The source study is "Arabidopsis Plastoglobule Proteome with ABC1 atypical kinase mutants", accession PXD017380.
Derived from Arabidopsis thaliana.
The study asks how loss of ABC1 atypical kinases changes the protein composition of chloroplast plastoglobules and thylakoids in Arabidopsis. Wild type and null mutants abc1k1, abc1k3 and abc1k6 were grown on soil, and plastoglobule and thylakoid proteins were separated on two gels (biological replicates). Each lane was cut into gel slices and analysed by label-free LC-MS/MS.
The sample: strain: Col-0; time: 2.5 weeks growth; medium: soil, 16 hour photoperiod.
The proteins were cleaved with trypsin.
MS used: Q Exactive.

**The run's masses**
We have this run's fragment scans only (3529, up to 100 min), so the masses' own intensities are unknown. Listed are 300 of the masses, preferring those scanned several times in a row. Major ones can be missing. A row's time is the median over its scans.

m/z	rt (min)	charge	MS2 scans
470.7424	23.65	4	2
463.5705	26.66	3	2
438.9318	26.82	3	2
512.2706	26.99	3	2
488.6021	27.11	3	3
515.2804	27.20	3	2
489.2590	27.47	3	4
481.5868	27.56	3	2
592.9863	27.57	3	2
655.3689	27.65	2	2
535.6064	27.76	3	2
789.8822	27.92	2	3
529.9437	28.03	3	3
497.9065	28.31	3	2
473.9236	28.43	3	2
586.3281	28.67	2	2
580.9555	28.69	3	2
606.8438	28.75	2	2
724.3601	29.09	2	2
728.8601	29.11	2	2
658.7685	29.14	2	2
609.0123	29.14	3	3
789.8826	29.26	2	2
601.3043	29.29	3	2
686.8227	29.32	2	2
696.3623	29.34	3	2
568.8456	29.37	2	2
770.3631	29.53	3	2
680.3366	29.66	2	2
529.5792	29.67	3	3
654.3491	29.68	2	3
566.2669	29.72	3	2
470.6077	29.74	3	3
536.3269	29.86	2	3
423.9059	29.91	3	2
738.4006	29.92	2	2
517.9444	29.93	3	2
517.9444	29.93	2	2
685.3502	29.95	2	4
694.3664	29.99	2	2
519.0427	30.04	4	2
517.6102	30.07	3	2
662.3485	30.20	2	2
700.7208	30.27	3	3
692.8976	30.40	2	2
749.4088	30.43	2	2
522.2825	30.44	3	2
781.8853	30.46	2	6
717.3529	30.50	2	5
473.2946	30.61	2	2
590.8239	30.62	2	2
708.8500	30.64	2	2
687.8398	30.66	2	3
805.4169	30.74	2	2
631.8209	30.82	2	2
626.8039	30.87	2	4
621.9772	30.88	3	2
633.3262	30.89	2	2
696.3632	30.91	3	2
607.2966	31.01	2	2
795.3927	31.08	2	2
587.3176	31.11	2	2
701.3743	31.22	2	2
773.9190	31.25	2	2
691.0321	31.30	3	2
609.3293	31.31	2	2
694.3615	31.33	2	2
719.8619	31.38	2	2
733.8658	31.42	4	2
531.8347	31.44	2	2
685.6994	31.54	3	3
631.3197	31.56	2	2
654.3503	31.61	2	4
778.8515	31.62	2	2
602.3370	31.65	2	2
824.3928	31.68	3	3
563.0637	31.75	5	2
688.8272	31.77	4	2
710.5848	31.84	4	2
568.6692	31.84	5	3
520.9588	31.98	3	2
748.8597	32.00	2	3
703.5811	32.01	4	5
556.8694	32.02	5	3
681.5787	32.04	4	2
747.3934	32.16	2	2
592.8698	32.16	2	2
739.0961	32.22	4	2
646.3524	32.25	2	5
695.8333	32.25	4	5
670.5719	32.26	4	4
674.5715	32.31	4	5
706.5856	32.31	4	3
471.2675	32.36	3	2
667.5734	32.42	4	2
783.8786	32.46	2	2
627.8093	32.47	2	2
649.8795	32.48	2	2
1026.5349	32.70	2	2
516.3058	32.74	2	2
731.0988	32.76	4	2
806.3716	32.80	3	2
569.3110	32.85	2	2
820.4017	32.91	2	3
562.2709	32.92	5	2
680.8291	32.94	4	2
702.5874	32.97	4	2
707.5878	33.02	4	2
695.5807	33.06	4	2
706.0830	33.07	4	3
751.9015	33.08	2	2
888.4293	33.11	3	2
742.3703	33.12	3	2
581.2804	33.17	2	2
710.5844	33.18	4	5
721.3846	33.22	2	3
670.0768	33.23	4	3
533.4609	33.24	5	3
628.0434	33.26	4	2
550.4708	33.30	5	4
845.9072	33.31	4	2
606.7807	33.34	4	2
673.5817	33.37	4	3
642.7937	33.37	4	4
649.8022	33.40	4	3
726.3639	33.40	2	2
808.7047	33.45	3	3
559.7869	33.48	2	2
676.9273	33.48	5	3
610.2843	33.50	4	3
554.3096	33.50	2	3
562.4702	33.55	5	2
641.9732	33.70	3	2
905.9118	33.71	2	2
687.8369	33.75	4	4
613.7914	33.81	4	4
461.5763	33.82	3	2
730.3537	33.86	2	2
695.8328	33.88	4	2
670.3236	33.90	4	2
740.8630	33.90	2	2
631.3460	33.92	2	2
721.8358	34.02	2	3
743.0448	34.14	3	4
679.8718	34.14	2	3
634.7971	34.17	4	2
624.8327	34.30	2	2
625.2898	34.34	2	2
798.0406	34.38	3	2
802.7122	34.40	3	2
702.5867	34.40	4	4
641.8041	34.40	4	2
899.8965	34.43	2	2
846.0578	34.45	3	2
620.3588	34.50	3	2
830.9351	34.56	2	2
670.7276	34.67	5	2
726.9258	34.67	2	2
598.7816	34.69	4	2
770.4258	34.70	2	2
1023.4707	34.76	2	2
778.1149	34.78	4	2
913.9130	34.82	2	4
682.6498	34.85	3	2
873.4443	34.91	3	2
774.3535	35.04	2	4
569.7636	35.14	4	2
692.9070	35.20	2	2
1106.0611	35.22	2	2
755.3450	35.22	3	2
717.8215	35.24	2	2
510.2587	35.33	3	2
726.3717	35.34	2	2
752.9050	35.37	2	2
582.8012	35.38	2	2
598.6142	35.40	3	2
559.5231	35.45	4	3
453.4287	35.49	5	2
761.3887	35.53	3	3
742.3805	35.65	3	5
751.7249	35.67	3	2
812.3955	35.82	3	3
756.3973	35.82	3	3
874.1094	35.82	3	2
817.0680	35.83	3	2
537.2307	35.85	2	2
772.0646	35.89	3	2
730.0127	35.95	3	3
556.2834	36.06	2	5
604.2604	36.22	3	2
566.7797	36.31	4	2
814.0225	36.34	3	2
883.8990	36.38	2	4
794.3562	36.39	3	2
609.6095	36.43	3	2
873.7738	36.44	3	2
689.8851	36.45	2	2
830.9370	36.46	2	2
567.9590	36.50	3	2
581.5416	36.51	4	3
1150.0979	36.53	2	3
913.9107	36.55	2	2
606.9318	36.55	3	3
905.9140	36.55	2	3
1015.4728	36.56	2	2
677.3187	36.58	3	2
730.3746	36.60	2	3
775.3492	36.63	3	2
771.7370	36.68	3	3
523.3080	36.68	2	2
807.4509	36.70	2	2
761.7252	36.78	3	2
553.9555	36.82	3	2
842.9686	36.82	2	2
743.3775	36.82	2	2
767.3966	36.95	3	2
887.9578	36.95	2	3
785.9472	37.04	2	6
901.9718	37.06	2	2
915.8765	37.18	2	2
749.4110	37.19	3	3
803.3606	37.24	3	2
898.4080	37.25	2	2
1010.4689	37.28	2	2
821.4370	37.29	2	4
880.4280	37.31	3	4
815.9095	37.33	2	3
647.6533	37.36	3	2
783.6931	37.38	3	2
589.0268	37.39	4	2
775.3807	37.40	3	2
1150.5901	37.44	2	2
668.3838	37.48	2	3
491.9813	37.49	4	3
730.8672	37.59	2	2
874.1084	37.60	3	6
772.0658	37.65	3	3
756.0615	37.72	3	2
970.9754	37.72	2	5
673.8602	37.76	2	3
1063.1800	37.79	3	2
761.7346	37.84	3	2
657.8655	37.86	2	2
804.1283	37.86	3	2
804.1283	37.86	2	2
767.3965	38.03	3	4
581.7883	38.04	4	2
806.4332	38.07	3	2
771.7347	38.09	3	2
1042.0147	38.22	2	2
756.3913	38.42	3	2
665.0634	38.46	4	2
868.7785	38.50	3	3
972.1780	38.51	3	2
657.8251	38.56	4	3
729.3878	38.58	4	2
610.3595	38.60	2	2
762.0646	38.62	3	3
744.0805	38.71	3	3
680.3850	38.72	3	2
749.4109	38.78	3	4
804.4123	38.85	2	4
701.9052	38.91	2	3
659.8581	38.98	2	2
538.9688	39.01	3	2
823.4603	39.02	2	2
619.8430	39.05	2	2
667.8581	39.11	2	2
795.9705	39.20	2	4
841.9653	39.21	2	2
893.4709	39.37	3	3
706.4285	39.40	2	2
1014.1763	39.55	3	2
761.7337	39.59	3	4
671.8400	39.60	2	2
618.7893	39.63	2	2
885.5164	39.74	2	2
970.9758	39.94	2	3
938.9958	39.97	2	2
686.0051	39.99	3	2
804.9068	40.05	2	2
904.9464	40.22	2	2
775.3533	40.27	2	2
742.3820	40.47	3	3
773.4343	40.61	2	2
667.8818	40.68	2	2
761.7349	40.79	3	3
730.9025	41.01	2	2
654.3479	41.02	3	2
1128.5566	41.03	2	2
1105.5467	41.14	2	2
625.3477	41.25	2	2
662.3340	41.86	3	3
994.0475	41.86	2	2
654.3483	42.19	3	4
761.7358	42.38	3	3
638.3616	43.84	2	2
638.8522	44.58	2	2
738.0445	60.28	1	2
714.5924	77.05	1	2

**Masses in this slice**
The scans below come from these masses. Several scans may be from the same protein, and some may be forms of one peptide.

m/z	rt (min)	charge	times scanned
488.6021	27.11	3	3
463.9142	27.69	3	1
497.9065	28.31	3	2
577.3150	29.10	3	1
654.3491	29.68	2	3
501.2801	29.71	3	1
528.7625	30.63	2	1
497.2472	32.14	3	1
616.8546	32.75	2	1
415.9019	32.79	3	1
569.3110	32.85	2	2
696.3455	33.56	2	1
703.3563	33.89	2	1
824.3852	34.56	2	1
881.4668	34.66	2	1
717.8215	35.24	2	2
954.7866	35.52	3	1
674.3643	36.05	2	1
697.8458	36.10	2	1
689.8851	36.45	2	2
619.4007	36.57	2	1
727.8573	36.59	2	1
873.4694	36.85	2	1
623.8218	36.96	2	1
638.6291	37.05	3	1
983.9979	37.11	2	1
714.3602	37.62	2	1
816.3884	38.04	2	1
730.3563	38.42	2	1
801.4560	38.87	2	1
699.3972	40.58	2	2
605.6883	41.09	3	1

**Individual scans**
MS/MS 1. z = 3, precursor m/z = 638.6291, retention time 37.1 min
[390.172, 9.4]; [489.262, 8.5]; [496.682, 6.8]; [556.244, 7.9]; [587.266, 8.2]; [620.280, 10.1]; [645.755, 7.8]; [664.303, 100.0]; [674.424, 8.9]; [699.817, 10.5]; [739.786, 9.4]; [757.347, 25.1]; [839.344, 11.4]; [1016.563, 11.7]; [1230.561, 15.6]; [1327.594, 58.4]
Fragment matches:
390.172  y_3+ +FSH
620.280  y_5+ +MV
757.347  y_6+ +H
1327.594  y_11+
664.303  y_11++
699.817  y_12++ +A
587.266  b_6+
Best hit: ITADDAPGETWHMVFSH (highly likely, 90%)

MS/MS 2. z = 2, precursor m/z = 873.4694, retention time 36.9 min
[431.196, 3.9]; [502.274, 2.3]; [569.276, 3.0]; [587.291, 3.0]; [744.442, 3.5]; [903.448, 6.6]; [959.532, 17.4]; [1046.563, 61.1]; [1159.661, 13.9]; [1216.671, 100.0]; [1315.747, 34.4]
Fragment matches:
744.442  y_7+
959.532  y_10+ +SGA
1046.563  y_11+ +S
1159.661  y_12+ +I
1216.671  y_13+ +G
1315.747  y_14+ +V
431.196  b_4+
587.291  b_6+ +VG
569.276  b_6-H2O+
Best hit: EGLMVGISSGANTVAAIR (highly likely, 90%)

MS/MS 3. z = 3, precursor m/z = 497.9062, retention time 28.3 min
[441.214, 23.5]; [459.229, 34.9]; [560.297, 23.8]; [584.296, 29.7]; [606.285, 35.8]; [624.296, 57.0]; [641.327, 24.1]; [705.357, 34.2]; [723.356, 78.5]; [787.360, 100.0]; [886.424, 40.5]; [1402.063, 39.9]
Fragment matches:
624.296  y_5+
787.360  y_6+ +Y
886.424  y_7+ +V
459.229  b_4+
606.285  b_5+ +F
705.357  b_6+ +V
723.356  y_6-CH4SO+
441.214  b_4-H2O+
Best hit: KDNTFVYM(+15.99)C(+57.02)GLK (highly likely, 90%)

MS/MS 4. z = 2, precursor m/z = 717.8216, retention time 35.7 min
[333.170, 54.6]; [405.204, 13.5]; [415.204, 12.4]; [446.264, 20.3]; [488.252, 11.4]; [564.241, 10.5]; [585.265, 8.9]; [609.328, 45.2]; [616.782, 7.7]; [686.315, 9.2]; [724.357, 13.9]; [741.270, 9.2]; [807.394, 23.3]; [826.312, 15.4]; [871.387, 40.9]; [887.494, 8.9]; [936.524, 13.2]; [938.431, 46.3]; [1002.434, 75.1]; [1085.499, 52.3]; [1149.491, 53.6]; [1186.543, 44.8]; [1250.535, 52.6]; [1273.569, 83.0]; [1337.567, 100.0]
Fragment matches:
446.264  y_4+
609.328  y_5+ +Y
724.357  y_6+ +D
871.387  y_7+ +M(+15.99)
1002.434  y_8+ +M
1149.491  y_9+ +F
1250.535  y_10+ +T
1337.567  y_11+ +S
564.241  b_5+
826.312  b_7+ +M(+15.99)D
807.394  y_7-CH4SO+
938.431  y_8-CH4SO+
1085.499  y_9-CH4SO+
1186.543  y_10-CH4SO+
616.782  y_10-H2O++
415.204  b_4-H2O+
Best hit: PSTFMM(+15.99)DYLADK (almost certain, 98%)

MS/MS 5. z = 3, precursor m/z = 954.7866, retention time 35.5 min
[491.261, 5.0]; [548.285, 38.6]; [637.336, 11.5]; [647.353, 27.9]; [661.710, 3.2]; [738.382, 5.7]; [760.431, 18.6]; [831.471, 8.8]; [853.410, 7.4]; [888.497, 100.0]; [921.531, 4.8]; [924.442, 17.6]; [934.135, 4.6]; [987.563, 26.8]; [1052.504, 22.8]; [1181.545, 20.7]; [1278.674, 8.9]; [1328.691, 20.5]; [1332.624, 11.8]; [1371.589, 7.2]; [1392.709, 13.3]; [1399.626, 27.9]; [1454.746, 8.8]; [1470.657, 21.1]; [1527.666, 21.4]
Fragment matches:
491.261  y_4+
548.285  y_5+ +G
647.353  y_6+ +V
760.431  y_7+ +L
831.471  y_8+ +A
888.497  y_9+ +G
987.563  y_10+ +V
1278.674  y_13+ +GSM(+15.99)
1392.709  y_15+ +GG
637.336  b_6+
738.382  b_7+ +T
853.410  b_8+ +D
924.442  b_9+ +A
1052.504  b_10+ +Q
1181.545  b_11+ +E
1399.626  b_12+ +W(+31.99)
1470.657  b_13+ +A
1527.666  b_14+ +G
Best hit: DAVTHLTDAQEW(+31.99)AGGGSM(+15.99)VGALVGSTQR (highly likely, 90%)

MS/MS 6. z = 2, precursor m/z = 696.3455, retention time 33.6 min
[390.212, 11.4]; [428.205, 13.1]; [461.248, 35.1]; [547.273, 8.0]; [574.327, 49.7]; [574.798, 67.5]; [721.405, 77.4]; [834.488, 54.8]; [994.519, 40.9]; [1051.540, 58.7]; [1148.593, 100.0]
Fragment matches:
390.212  y_3+ +TNR
461.248  y_4+ +A
574.327  y_5+ +I
721.405  y_6+ +F
834.488  y_7+ +L
994.519  y_8+ +C(+57.02)
1051.540  y_9+ +G
1148.593  y_10+ +P
574.798  y_10++
Best hit: ENPGC(+57.02)LFIATNR (almost certain, 99%)

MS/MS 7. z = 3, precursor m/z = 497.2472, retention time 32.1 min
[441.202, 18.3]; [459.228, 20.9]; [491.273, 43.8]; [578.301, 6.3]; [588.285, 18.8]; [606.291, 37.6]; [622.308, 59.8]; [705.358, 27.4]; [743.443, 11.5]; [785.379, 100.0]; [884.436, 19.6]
Fragment matches:
491.273  y_4+
622.308  y_5+ +M
785.379  y_6+ +Y
884.436  y_7+ +V
459.228  b_4+
606.291  b_5+ +F
705.358  b_6+ +V
441.202  b_4-H2O+
588.285  b_5-H2O+
Best hit: KDNTFVYMC(+71.04)GLK (about even, 40%)

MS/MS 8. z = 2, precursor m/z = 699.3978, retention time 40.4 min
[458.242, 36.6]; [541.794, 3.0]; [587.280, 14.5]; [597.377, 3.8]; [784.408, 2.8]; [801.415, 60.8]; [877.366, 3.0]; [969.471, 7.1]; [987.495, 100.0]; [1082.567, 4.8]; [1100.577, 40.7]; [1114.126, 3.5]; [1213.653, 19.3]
Fragment matches:
458.242  y_4+
587.280  y_5+ +E
801.415  y_7+ +TL
987.495  y_8+ +W
1100.577  y_9+ +L
1213.653  y_10+ +L
597.377  b_5+
969.471  y_8-H2O+
1082.567  y_9-H2O+
541.794  y_9-H2O++
Best hit: AILLWTLEPGER (almost certain, 99%)

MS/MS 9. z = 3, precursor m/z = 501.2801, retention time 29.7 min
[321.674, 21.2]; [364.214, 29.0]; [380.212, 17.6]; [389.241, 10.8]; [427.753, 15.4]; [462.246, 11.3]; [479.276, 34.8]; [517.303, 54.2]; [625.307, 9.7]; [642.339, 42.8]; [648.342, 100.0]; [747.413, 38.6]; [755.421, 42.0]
Fragment matches:
389.241  y_3+ +IEK
517.303  y_5+ +GA
648.342  y_6+ +M
747.413  y_7+ +V
479.276  b_4+
642.339  b_5+ +Y
321.674  b_5++
755.421  b_6+ +L
427.753  b_7++ +V
462.246  b_4-NH3+
625.307  b_5-NH3+
Best hit: KNHVYLVMGAIEK (almost certain, 99%)

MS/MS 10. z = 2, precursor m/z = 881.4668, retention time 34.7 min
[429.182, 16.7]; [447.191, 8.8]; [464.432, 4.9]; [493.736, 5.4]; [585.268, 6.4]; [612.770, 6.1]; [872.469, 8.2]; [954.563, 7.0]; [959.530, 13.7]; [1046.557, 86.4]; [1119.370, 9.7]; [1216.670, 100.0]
Against scan 2, the neutral mass is about 15.99 Da heavier. Shared peaks include that scan's y_10+, y_11+ and y_13+. Moved by the same mass: scan 2's b_4+ to 447.191.
Fragment matches:
959.530  y_10+
1046.557  y_11+ +S
1216.670  y_13+ +GI
447.191  b_4+
429.182  b_4-H2O+
585.268  b_6-H2O+
872.469  parent-H2O++
Best hit: EGLM(+15.99)VGISSGANTVAAIR (about even, 60%)

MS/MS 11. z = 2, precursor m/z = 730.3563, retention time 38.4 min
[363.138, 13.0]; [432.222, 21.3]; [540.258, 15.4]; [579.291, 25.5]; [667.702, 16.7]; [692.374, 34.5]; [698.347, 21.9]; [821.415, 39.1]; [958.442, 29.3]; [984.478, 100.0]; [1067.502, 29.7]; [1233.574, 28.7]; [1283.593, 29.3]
Fragment matches:
432.222  y_3+ +QER
579.291  y_4+ +F
692.374  y_5+ +L
821.415  y_6+ +E
984.478  y_7+ +Y
698.347  parent-CH4SO++
Best hit: IGSAM(+15.99)YELFQER (highly likely, 90%)

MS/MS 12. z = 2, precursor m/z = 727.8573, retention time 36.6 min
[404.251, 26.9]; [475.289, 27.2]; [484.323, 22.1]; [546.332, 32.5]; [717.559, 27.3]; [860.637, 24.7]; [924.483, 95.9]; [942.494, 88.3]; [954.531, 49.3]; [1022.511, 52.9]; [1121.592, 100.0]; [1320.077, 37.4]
Fragment matches:
404.251  y_4+
475.289  y_5+ +A
546.332  y_6+ +A
1022.511  y_10+
1121.592  y_11+ +V
Best hit: WM(+15.99)VEEFAAAGISK (highly likely, 90%)

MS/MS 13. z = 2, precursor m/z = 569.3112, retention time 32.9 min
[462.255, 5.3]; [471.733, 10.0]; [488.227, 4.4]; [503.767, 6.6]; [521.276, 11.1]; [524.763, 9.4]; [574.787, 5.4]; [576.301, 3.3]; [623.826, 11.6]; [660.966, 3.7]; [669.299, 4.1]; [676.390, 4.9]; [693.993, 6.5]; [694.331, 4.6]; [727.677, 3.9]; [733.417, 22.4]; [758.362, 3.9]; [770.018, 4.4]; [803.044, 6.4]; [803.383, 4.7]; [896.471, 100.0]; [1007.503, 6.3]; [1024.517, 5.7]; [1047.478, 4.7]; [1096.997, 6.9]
Fragment matches:
462.255  y_3+ +C(+57.02)IR(+14.02)
676.390  y_5+ +TL
733.417  y_6+ +G
896.471  y_7+ +Y
1024.517  y_8+ +Q
1007.503  y_8-NH3+
503.767  y_8-H2O++
Best hit: IQYGTLC(+57.02)IR(+14.02) (highly likely, 85%)

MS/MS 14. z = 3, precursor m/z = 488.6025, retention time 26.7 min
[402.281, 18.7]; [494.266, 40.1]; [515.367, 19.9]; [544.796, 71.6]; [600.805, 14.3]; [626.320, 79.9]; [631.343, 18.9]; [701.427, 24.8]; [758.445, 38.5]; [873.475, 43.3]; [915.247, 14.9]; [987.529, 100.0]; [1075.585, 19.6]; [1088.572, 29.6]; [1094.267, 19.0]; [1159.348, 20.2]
Fragment matches:
402.281  y_4+
515.367  y_5+ +I
701.427  y_7+ +GE
758.445  y_8+ +G
873.475  y_9+ +D
987.529  y_10+ +N
494.266  y_10++
1088.572  y_11+ +T
544.796  y_11++
626.320  y_12++ +Y
Best hit: LVYTNDGGEIVKGV (highly likely, 90%)

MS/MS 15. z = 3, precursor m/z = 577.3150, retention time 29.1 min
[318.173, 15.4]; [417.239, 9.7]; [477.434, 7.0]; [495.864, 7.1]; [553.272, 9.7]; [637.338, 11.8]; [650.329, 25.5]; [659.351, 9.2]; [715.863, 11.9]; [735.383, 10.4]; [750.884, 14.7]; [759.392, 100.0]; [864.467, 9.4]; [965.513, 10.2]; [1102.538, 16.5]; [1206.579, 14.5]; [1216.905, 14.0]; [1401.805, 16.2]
Fragment matches:
318.173  y_3+ +GNK
417.239  y_4+ +V
637.338  y_6+ +GY
864.467  y_8+ +VQ
965.513  y_9+ +T
715.863  y_13++
759.392  y_14++ +S
735.383  b_14++
650.329  y_12-H2O++
750.884  y_14-NH3++
Best hit: VLSIQSHTVQGYVGNK (almost certain, 99%)

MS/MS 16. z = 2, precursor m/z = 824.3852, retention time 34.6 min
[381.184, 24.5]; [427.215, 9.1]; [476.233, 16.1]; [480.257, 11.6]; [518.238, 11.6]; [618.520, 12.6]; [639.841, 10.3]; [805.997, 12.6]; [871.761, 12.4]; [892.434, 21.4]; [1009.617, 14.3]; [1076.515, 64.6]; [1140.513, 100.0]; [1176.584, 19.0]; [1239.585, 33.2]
Fragment matches:
476.233  y_4+
892.434  y_8+
1140.513  y_10+ +TM(+15.99)
1239.585  y_11+ +V
1076.515  y_10-CH4SO+
Best hit: GFGFVTM(+15.99)STVEEAEK (highly likely, 90%)

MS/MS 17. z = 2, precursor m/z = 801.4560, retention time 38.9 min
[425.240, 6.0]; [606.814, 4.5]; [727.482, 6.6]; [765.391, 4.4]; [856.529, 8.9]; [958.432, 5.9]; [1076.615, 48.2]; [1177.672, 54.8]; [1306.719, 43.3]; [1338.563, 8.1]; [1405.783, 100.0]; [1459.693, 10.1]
Fragment matches:
727.482  y_6+
856.529  y_7+ +E
1076.615  y_9+ +GY
1177.672  y_10+ +T
1306.719  y_11+ +E
1405.783  y_12+ +V
425.240  b_4+
Best hit: PVVETGYENLLLVR (highly likely, 90%)

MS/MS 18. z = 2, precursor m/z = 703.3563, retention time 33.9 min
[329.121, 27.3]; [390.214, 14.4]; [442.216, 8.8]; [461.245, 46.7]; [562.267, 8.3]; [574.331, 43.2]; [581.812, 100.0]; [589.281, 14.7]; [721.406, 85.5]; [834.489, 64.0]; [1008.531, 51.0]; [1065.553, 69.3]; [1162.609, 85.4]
Compared with scan 6, the neutral mass is about 14.02 Da heavier. Shared peaks include that scan's y_3+, y_4+, y_5+, y_6+ and y_7+. Shifted by that mass, divided by the ion's charge: scan 6's y_8+ to 1008.531, y_9+ to 1065.553, y_10+ to 1162.609, y_10++ to 581.812.
Fragment matches:
390.214  y_3+ +TNR
461.245  y_4+ +A
574.331  y_5+ +I
721.406  y_6+ +F
834.489  y_7+ +L
1008.531  y_8+ +C(+71.04)
1065.553  y_9+ +G
1162.609  y_10+ +P
581.812  y_10++
442.216  int. PGC(+71.04)L
589.281  int. PGC(+71.04)LF
Best hit: ENPGC(+71.04)LFIATNR (highly likely, 90%)

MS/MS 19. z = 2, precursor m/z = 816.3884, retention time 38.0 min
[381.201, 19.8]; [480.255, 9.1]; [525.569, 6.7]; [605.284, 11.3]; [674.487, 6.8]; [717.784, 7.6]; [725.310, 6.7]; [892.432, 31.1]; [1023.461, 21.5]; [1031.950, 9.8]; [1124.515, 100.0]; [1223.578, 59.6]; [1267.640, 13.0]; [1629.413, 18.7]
Relative to scan 16, the neutral mass is about 15.99 Da lighter. The peaks in common include scan 16's y_8+. Shifted by that mass: that scan's y_10+ to 1124.515, y_11+ to 1223.578.
Fragment matches:
605.284  y_5+
892.432  y_8+ +STV
1023.461  y_9+ +M
1124.515  y_10+ +T
1223.578  y_11+ +V
Best hit: GFGFVTMSTVEEAEK (highly likely, 90%)

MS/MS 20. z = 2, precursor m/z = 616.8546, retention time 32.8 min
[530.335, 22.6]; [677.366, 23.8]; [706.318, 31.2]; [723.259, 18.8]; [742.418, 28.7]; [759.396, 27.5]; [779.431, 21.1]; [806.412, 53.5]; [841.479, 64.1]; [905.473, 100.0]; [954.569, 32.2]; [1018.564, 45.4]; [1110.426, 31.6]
Fragment matches:
530.335  y_5+
677.366  y_6+ +M(+15.99)
806.412  y_7+ +E
905.473  y_8+ +V
1018.564  y_9+ +I
841.479  y_8-CH4SO+
954.569  y_9-CH4SO+
Best hit: TLIVEM(+15.99)LQAAK (almost certain, 99%)

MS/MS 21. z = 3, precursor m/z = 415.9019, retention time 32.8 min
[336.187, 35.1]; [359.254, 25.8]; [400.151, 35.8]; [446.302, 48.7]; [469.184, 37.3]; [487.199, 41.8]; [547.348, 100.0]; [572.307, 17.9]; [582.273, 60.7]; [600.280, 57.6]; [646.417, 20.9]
Fragment matches:
446.302  y_4+
547.348  y_5+ +T
646.417  y_6+ +V
487.199  b_4+
600.280  b_5+ +L
469.184  b_4-H2O+
582.273  b_5-H2O+
Best hit: FDHSLVTSVLK (highly likely, 90%)

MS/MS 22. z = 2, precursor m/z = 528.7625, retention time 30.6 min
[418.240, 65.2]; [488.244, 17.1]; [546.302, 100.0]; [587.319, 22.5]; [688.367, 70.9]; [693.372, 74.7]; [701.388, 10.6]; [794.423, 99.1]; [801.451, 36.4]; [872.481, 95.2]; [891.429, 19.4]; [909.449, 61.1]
Fragment matches:
418.240  y_4+
546.302  y_5+ +Q
693.372  y_6+ +F
794.423  y_7+ +T
909.449  y_8+ +D
891.429  y_8-H2O+
Best hit: FDTFQVSGR (almost certain, 99%)

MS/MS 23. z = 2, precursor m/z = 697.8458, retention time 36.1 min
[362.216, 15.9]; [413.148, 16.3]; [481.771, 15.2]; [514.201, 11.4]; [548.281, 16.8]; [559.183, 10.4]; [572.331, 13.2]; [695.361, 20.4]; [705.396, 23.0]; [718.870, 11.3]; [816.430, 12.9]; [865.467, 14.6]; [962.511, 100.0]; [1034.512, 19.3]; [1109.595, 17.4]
Fragment matches:
548.281  y_5+
695.361  y_6+ +F
865.467  y_8+ +GL
962.511  y_9+ +P
Best hit: GVEM(+15.99)PGLFWGASK (highly likely, 90%)

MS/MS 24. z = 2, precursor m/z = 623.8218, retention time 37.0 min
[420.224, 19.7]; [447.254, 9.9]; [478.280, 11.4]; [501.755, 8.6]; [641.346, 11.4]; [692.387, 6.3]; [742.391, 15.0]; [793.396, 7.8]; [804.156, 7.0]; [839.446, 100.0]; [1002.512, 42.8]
Fragment matches:
478.280  y_4+
641.346  y_5+ +Y
742.391  y_6+ +T
839.446  y_7+ +P
420.224  y_7++
1002.512  y_8+ +Y
501.755  y_8++
Best hit: LMYPTYFVGR (almost certain, 99%)

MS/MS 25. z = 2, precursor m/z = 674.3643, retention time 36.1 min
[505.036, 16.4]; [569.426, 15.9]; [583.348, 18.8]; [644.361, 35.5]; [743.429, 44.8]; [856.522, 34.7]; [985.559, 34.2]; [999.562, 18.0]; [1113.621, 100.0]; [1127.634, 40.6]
Fragment matches:
644.361  y_6+
743.429  y_7+ +V
856.522  y_8+ +L
985.559  y_9+ +E
1113.621  y_11+ +GA
Best hit: SFGAELVLTDPAK (highly likely, 90%)

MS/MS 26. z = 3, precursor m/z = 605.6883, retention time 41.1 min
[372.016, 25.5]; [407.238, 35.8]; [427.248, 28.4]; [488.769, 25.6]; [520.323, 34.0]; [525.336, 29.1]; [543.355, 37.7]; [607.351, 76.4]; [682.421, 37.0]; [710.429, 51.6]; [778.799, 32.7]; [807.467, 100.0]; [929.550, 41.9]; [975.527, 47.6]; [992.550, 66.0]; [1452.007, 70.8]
Fragment matches:
407.238  y_3+ +LM(+15.99)K
520.323  y_4+ +L
607.351  y_5+ +S
807.467  y_7+ +SL
992.550  y_9+ +GQ
525.336  b_6+
710.429  b_9+ +AGG
543.355  y_5-CH4SO+
975.527  y_9-NH3+
Best hit: VAILGAAGGIGQSLSLLM(+15.99)K (highly likely, 90%)

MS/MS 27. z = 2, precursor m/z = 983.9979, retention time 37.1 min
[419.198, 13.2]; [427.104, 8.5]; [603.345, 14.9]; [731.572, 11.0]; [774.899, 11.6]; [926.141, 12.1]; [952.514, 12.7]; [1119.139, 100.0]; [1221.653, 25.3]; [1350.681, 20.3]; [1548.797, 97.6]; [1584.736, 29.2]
Fragment matches:
603.345  y_6+
1221.653  y_11+
1350.681  y_12+ +E
1548.797  y_14+ +PT
774.899  y_14++
419.198  b_4+
Best hit: LTGM(+15.99)PTETFEQISQAVAK (about even, 60%)

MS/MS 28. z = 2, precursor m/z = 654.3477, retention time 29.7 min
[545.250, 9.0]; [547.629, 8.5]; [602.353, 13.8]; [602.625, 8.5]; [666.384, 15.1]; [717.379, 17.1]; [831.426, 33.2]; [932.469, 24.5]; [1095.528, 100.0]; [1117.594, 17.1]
Compared with scan 14, the neutral mass is about 156.10 Da lighter. Shifted by that mass: scan 14's y_8+ to 602.353 (y_6+ here), y_9+ to 717.379 (y_7+ here), y_10+ to 831.426 (y_8+ here), y_11+ to 932.469 (y_9+ here).
Fragment matches:
602.353  y_6+
717.379  y_7+ +D
831.426  y_8+ +N
932.469  y_9+ +T
1095.528  y_10+ +Y
Best hit: LVYTNDGGEIVK (highly likely, 90%)

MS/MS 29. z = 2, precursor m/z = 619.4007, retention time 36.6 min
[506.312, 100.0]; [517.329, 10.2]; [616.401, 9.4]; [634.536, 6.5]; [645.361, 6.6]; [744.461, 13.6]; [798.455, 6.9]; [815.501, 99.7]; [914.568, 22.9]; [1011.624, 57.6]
Fragment matches:
517.329  y_5+
616.401  y_6+ +V
744.461  y_7+ +Q
815.501  y_8+ +A
914.568  y_9+ +V
1011.624  y_10+ +P
506.312  y_10++
Best hit: LIPVAQVASVIK (almost certain, 99%)

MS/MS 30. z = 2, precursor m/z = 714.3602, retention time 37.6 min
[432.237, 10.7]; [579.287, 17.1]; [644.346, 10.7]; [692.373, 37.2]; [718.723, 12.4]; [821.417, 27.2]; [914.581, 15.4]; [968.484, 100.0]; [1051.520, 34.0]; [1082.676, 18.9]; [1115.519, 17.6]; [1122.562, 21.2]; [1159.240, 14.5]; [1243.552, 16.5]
Fragment matches:
579.287  y_4+
692.373  y_5+ +L
821.417  y_6+ +E
968.484  y_7+ +F
1115.519  y_8+ +M(+15.99)
1051.520  y_8-CH4SO+
1122.562  y_9-CH4SO+
Best hit: IGAAM(+15.99)FELFQER (highly likely, 90%)

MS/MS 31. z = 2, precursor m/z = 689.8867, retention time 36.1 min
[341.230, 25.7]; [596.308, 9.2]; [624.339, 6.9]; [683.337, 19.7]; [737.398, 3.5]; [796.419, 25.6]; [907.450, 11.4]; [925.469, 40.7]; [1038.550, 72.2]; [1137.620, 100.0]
Fragment matches:
596.308  y_5+
683.337  y_6+ +S
796.419  y_7+ +L
925.469  y_8+ +E
1038.550  y_9+ +I
1137.620  y_10+ +V
907.450  y_8-H2O+
624.339  y_11-H2O++
Best hit: IQVIELSTFSNK (almost certain, 99%)

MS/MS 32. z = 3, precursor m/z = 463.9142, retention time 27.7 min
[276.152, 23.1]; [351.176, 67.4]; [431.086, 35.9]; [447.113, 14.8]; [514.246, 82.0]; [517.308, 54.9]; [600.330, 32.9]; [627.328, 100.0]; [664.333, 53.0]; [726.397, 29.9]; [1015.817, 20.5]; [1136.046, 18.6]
Fragment matches:
276.152  y_2+ +EK
517.308  y_5+ +GAI
664.333  y_6+ +M(+15.99)
351.176  b_3+ +NHV
514.246  b_4+ +Y
627.328  b_5+ +L
726.397  b_6+ +V
Best hit: NHVYLVM(+15.99)GAIEK (almost certain, 99%)

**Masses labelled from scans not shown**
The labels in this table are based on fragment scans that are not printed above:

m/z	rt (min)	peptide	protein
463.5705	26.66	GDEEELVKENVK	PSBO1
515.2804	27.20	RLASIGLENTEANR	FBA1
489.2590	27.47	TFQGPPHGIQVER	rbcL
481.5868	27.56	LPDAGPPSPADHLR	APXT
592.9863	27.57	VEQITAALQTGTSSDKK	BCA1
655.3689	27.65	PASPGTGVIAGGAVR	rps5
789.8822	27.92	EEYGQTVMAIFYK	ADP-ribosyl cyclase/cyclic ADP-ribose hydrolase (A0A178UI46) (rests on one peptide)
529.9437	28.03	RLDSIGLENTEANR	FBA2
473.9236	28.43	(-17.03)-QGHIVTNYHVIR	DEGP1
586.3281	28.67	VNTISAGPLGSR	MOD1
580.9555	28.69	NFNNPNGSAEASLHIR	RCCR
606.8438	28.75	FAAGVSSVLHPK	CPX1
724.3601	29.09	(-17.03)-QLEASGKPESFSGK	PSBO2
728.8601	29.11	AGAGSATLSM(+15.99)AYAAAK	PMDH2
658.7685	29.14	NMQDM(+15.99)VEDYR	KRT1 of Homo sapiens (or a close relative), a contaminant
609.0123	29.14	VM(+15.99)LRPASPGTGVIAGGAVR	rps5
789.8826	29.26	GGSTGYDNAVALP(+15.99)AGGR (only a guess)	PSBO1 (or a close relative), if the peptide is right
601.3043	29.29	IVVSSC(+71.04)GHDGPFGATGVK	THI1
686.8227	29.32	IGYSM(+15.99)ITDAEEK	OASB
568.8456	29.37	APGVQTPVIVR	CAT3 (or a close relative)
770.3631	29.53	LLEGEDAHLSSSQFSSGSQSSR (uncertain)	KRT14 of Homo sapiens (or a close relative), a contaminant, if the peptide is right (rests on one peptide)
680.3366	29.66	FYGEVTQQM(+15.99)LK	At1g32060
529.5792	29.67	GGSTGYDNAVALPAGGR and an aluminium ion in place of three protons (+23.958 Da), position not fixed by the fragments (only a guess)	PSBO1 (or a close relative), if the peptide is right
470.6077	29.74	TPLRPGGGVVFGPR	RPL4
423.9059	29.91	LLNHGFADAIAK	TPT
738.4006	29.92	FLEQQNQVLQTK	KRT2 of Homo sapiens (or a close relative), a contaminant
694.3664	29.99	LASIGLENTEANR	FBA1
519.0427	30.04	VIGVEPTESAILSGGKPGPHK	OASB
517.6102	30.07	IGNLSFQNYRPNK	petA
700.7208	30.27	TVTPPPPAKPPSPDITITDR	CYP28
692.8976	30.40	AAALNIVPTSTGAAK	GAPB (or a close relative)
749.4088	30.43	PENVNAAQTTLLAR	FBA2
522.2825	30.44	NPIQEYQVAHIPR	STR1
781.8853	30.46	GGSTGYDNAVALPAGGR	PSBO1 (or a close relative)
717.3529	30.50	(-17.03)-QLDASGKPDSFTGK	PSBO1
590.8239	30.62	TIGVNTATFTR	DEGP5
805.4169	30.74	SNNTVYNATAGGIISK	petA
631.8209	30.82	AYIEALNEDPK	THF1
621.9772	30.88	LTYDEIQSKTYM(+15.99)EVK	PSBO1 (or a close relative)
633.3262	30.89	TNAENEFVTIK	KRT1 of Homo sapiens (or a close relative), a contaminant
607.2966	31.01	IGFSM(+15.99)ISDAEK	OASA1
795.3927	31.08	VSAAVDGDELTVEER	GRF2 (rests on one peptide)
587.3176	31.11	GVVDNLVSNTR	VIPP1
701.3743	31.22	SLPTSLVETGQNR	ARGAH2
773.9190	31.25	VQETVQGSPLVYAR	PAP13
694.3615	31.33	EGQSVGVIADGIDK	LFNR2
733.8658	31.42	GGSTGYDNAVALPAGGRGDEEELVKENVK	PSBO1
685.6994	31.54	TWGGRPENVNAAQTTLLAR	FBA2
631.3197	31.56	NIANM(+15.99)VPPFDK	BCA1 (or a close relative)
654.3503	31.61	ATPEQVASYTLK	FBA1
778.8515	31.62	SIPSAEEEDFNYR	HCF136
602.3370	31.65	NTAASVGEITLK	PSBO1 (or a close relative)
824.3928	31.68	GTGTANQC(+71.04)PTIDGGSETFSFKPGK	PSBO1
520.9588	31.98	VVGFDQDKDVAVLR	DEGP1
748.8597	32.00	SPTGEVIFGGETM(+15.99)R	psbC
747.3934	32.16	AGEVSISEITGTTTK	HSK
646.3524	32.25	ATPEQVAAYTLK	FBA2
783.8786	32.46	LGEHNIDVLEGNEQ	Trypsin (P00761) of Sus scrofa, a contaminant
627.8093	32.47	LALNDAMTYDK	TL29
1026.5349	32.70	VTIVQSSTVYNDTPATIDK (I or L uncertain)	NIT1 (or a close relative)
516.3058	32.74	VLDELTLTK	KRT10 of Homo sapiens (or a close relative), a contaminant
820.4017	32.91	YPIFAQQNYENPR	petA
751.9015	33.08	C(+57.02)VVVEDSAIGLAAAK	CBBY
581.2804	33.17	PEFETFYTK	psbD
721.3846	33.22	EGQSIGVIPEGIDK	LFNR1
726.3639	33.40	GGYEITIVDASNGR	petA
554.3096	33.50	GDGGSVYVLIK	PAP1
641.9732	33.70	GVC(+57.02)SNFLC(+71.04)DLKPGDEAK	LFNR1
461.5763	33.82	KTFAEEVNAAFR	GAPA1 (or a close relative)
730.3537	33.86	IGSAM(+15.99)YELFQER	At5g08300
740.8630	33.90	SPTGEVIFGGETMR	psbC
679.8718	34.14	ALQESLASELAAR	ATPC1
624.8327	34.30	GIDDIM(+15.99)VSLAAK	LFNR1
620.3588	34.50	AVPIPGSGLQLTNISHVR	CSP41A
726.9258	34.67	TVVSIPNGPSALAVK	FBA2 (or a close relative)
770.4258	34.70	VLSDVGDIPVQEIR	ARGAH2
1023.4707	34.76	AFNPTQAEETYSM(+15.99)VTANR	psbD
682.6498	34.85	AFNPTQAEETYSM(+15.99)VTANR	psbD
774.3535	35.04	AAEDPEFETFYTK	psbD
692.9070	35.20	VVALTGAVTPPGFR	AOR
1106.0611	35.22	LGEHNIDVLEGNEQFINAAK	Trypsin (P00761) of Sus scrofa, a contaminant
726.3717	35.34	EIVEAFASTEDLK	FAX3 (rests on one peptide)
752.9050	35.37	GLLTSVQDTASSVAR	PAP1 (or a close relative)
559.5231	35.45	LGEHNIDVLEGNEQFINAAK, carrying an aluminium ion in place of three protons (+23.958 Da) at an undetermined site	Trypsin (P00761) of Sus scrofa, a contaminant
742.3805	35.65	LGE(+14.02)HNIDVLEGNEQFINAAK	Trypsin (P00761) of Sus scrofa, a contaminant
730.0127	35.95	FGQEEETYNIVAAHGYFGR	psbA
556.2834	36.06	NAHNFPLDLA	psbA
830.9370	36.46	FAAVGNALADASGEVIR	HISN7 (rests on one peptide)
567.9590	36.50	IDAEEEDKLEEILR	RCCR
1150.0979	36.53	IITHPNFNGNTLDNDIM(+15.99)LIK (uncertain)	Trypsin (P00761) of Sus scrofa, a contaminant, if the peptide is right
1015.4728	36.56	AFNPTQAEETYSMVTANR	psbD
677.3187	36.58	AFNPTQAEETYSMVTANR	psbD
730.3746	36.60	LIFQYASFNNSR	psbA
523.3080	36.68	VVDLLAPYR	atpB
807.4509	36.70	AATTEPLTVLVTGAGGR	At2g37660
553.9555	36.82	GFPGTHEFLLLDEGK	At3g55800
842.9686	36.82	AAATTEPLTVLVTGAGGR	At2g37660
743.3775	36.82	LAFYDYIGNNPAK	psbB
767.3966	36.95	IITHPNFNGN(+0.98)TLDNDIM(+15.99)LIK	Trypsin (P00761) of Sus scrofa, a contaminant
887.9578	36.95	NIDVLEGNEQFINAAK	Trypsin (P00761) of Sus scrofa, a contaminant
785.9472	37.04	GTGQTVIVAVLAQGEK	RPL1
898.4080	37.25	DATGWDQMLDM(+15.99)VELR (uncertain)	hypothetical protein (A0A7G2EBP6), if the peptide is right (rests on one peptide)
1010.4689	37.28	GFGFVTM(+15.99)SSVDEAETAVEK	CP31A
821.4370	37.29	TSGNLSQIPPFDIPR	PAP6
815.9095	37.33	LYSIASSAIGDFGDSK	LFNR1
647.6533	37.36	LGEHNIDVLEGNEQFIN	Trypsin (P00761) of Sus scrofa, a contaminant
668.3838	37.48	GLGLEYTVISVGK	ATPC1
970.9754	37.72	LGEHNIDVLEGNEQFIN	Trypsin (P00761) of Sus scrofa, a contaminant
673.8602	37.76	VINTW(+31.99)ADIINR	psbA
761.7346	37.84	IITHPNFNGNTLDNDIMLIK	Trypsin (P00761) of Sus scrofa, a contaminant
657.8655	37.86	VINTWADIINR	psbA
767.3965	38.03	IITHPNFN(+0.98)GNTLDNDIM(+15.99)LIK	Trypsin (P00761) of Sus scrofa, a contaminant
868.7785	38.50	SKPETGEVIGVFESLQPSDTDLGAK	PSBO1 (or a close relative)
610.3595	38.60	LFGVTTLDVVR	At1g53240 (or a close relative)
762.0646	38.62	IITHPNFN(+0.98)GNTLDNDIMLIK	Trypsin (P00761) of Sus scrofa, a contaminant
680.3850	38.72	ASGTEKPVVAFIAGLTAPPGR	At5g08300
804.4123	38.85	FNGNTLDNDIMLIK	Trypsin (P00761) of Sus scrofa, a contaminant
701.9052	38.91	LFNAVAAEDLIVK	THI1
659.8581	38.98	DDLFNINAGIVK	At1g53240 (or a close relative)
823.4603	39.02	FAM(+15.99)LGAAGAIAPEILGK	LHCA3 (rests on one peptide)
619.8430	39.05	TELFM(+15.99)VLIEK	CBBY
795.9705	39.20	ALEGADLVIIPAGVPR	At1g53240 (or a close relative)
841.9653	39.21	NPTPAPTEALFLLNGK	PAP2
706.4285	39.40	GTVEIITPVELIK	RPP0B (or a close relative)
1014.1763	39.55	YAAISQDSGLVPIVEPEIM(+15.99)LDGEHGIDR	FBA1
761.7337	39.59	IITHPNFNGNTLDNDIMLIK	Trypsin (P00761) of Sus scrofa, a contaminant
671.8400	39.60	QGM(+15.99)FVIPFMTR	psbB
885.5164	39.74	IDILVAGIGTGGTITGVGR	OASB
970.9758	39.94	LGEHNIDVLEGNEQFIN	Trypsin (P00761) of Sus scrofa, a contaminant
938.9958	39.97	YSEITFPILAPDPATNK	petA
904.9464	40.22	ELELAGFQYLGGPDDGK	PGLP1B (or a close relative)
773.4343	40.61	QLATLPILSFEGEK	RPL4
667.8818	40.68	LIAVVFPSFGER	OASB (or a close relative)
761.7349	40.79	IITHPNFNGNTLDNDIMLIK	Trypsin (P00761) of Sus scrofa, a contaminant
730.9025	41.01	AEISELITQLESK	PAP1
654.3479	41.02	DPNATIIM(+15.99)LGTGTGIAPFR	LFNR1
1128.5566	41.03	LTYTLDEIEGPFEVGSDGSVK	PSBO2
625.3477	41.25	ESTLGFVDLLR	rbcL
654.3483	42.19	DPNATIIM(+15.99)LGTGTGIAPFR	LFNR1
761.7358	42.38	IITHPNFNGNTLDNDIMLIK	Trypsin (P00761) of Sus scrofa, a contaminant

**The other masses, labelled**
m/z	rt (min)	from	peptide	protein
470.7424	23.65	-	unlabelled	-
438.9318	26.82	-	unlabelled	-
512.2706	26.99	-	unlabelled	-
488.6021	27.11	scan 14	LVYTNDGGEIVKGV	LFNR1
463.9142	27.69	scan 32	NHVYLVM(+15.99)GAIEK	NIT1
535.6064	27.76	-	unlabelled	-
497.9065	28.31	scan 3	KDNTFVYM(+15.99)C(+57.02)GLK	LFNR1 (or a close relative)
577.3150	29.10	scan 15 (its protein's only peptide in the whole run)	VLSIQSHTVQGYVGNK	PK (rests on one peptide)
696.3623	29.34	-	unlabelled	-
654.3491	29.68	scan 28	LVYTNDGGEIVK	LFNR1
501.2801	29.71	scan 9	KNHVYLVMGAIEK	NIT1
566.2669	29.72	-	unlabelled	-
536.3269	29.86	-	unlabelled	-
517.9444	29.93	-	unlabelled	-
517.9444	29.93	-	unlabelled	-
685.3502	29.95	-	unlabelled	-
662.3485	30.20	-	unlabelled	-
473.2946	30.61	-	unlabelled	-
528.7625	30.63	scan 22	FDTFQVSGR	RRM domain-containing protein (A0A178W0G5)
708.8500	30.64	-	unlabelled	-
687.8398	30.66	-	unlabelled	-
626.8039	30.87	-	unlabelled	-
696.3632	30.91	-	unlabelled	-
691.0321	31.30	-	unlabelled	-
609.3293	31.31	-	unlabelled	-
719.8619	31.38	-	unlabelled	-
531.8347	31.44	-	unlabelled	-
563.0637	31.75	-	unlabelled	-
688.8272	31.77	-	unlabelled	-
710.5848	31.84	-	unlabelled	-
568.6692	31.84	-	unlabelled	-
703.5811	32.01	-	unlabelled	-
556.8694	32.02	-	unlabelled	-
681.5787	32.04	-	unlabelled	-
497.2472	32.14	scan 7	KDNTFVYMC(+71.04)GLK (only a guess)	LFNR1 (or a close relative), if the peptide is right
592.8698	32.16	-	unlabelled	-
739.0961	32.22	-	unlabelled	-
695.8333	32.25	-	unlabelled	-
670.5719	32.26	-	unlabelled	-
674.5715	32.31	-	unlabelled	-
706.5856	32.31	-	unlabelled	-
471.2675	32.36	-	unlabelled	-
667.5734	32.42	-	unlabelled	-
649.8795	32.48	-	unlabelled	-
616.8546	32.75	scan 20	TLIVEM(+15.99)LQAAK	HOZ
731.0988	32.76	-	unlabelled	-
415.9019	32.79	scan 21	FDHSLVTSVLK	Catalytic/ hydrolase (Q682E0)
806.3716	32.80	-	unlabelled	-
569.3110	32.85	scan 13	IQYGTLC(+57.02)IR(+14.02)	PGLP1B (or a close relative)
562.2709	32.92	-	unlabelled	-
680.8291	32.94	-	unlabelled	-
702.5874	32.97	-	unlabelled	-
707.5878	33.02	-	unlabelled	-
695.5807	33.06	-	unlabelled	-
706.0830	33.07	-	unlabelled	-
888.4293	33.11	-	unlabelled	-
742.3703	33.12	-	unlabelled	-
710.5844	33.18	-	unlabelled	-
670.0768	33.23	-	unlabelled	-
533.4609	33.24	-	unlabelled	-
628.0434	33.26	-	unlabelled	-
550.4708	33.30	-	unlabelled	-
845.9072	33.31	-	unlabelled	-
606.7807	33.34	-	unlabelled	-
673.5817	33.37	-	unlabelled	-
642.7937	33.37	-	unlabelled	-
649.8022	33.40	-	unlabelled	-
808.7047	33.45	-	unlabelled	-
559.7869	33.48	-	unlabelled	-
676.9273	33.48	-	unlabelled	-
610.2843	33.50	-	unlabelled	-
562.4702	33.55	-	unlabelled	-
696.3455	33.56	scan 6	ENPGC(+57.02)LFIATNR	PGLP1B (or a close relative)
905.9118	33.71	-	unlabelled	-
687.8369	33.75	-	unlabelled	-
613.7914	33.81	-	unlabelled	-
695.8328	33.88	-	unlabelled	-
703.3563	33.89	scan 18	ENPGC(+71.04)LFIATNR	PGLP1B (or a close relative)
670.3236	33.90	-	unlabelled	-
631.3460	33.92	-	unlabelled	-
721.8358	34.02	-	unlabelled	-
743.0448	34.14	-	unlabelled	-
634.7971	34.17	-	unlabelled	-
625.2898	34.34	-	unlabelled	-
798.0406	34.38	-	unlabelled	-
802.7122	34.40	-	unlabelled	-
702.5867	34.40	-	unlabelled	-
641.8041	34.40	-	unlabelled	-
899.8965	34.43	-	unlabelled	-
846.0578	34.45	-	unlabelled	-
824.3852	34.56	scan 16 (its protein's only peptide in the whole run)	GFGFVTM(+15.99)STVEEAEK	CP31B (rests on one peptide)
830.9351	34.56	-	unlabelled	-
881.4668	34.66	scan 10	EGLM(+15.99)VGISSGANTVAAIR (uncertain)	CYSC1, if the peptide is right
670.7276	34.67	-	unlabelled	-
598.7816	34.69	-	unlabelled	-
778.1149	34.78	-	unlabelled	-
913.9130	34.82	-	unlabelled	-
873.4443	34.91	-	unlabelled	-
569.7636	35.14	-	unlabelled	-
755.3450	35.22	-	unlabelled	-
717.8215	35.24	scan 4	PSTFMM(+15.99)DYLADK	PGLP1B (or a close relative)
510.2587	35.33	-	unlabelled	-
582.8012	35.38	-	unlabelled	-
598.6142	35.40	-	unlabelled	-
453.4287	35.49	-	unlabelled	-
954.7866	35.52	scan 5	DAVTHLTDAQEW(+31.99)AGGGSM(+15.99)VGALVGSTQR	PGLP1B (or a close relative)
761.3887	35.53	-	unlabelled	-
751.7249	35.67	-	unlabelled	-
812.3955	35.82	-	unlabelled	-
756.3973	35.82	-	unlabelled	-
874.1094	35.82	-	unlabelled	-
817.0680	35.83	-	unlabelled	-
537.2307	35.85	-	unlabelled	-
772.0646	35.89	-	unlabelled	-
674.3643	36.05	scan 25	SFGAELVLTDPAK	CYSC1
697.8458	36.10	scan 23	GVEM(+15.99)PGLFWGASK	At5g19510
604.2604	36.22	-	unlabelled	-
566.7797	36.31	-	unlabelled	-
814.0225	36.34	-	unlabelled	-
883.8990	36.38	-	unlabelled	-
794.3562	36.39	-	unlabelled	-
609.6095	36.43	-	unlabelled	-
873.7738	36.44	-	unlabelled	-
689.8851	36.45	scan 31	IQVIELSTFSNK	Ribosomal RNA small subunit methyltransferase G (A0A178W200)
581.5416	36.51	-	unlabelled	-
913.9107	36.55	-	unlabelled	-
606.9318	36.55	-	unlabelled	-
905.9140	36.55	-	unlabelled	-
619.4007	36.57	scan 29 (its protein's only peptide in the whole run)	LIPVAQVASVIK	NUDT20 (rests on one peptide)
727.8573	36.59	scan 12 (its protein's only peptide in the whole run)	WM(+15.99)VEEFAAAGISK	Carboxymethylenebutenolidase homolog (F4HYC8) (rests on one peptide)
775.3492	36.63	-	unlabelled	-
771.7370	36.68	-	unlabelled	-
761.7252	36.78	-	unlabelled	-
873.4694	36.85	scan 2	EGLMVGISSGANTVAAIR	CYSC1
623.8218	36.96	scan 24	LMYPTYFVGR	RBSK
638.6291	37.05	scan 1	ITADDAPGETWHMVFSH	LFNR2
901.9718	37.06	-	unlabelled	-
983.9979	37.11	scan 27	LTGM(+15.99)PTETFEQISQAVAK (uncertain)	RBSK, if the peptide is right
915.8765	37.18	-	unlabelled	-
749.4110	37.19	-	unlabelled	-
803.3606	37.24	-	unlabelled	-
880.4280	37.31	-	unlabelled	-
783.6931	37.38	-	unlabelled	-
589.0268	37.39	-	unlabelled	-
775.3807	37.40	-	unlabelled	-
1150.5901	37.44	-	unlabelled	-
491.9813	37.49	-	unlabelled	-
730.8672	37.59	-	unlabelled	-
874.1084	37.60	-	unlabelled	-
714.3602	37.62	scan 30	IGAAM(+15.99)FELFQER	At5g23250
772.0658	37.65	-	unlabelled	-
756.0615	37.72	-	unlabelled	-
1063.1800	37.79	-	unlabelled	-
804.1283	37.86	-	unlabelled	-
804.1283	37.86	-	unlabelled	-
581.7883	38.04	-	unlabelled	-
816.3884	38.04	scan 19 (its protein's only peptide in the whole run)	GFGFVTMSTVEEAEK	CP31B (rests on one peptide)
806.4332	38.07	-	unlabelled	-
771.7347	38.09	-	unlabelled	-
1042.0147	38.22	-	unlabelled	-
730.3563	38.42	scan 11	IGSAM(+15.99)YELFQER	At5g08300
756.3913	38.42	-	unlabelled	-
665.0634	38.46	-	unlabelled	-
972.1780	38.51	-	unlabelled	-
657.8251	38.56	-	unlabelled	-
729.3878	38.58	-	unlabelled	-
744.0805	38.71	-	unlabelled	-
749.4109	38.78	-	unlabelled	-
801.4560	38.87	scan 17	PVVETGYENLLLVR	Ribosomal RNA small subunit methyltransferase G (A0A178W200)
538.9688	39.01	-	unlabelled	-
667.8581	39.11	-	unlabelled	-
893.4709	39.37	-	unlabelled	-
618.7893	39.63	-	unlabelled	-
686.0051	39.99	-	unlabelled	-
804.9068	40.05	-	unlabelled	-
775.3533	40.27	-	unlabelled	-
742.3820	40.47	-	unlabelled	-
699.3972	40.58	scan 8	AILLWTLEPGER	ANN1
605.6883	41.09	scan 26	VAILGAAGGIGQSLSLLM(+15.99)K	PMDH2
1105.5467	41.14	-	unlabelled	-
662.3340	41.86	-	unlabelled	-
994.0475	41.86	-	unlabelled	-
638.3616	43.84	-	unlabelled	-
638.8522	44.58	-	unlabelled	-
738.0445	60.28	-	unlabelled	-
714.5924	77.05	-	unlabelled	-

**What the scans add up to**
- Scans 2 and 25: 2 peptides of Bifunctional L-3-cyanoalanine synthase/cysteine synthase C1, mitochondrial (CYSC1, Q9S757). These scans cover residues 155-167 and 306-323 of its 368 residues. Scan 10 may belong here too.
- Scans 3, 14 and 28: 3 peptides of Ferredoxin--NADP reductase, leaf isozyme 1, chloroplastic (LFNR1, Q9FKW6). These scans cover residues 164-177 and 310-321 of its 360 residues. 1 of the peptides could also come from a close relative. Scan 7 may belong here too.
- Scans 4, 5, 6, 13 and 18: 4 peptides of Phosphoglycolate phosphatase 1B, chloroplastic (PGLP1B, P0DKC4). These scans cover residues 226-274 and 282-293 of its 362 residues. Each could also come from a close relative.
- Scans 9 and 32: 2 peptides of Nitrilase 1 (NIT1, P32961). These scans cover residues 116-128 of its 346 residues.
- Scans 17 and 31: 2 peptides of Ribosomal RNA small subunit methyltransferase G (At2g45990, A0A178W200). These scans cover residues 56-69 and 255-266 of its 268 residues.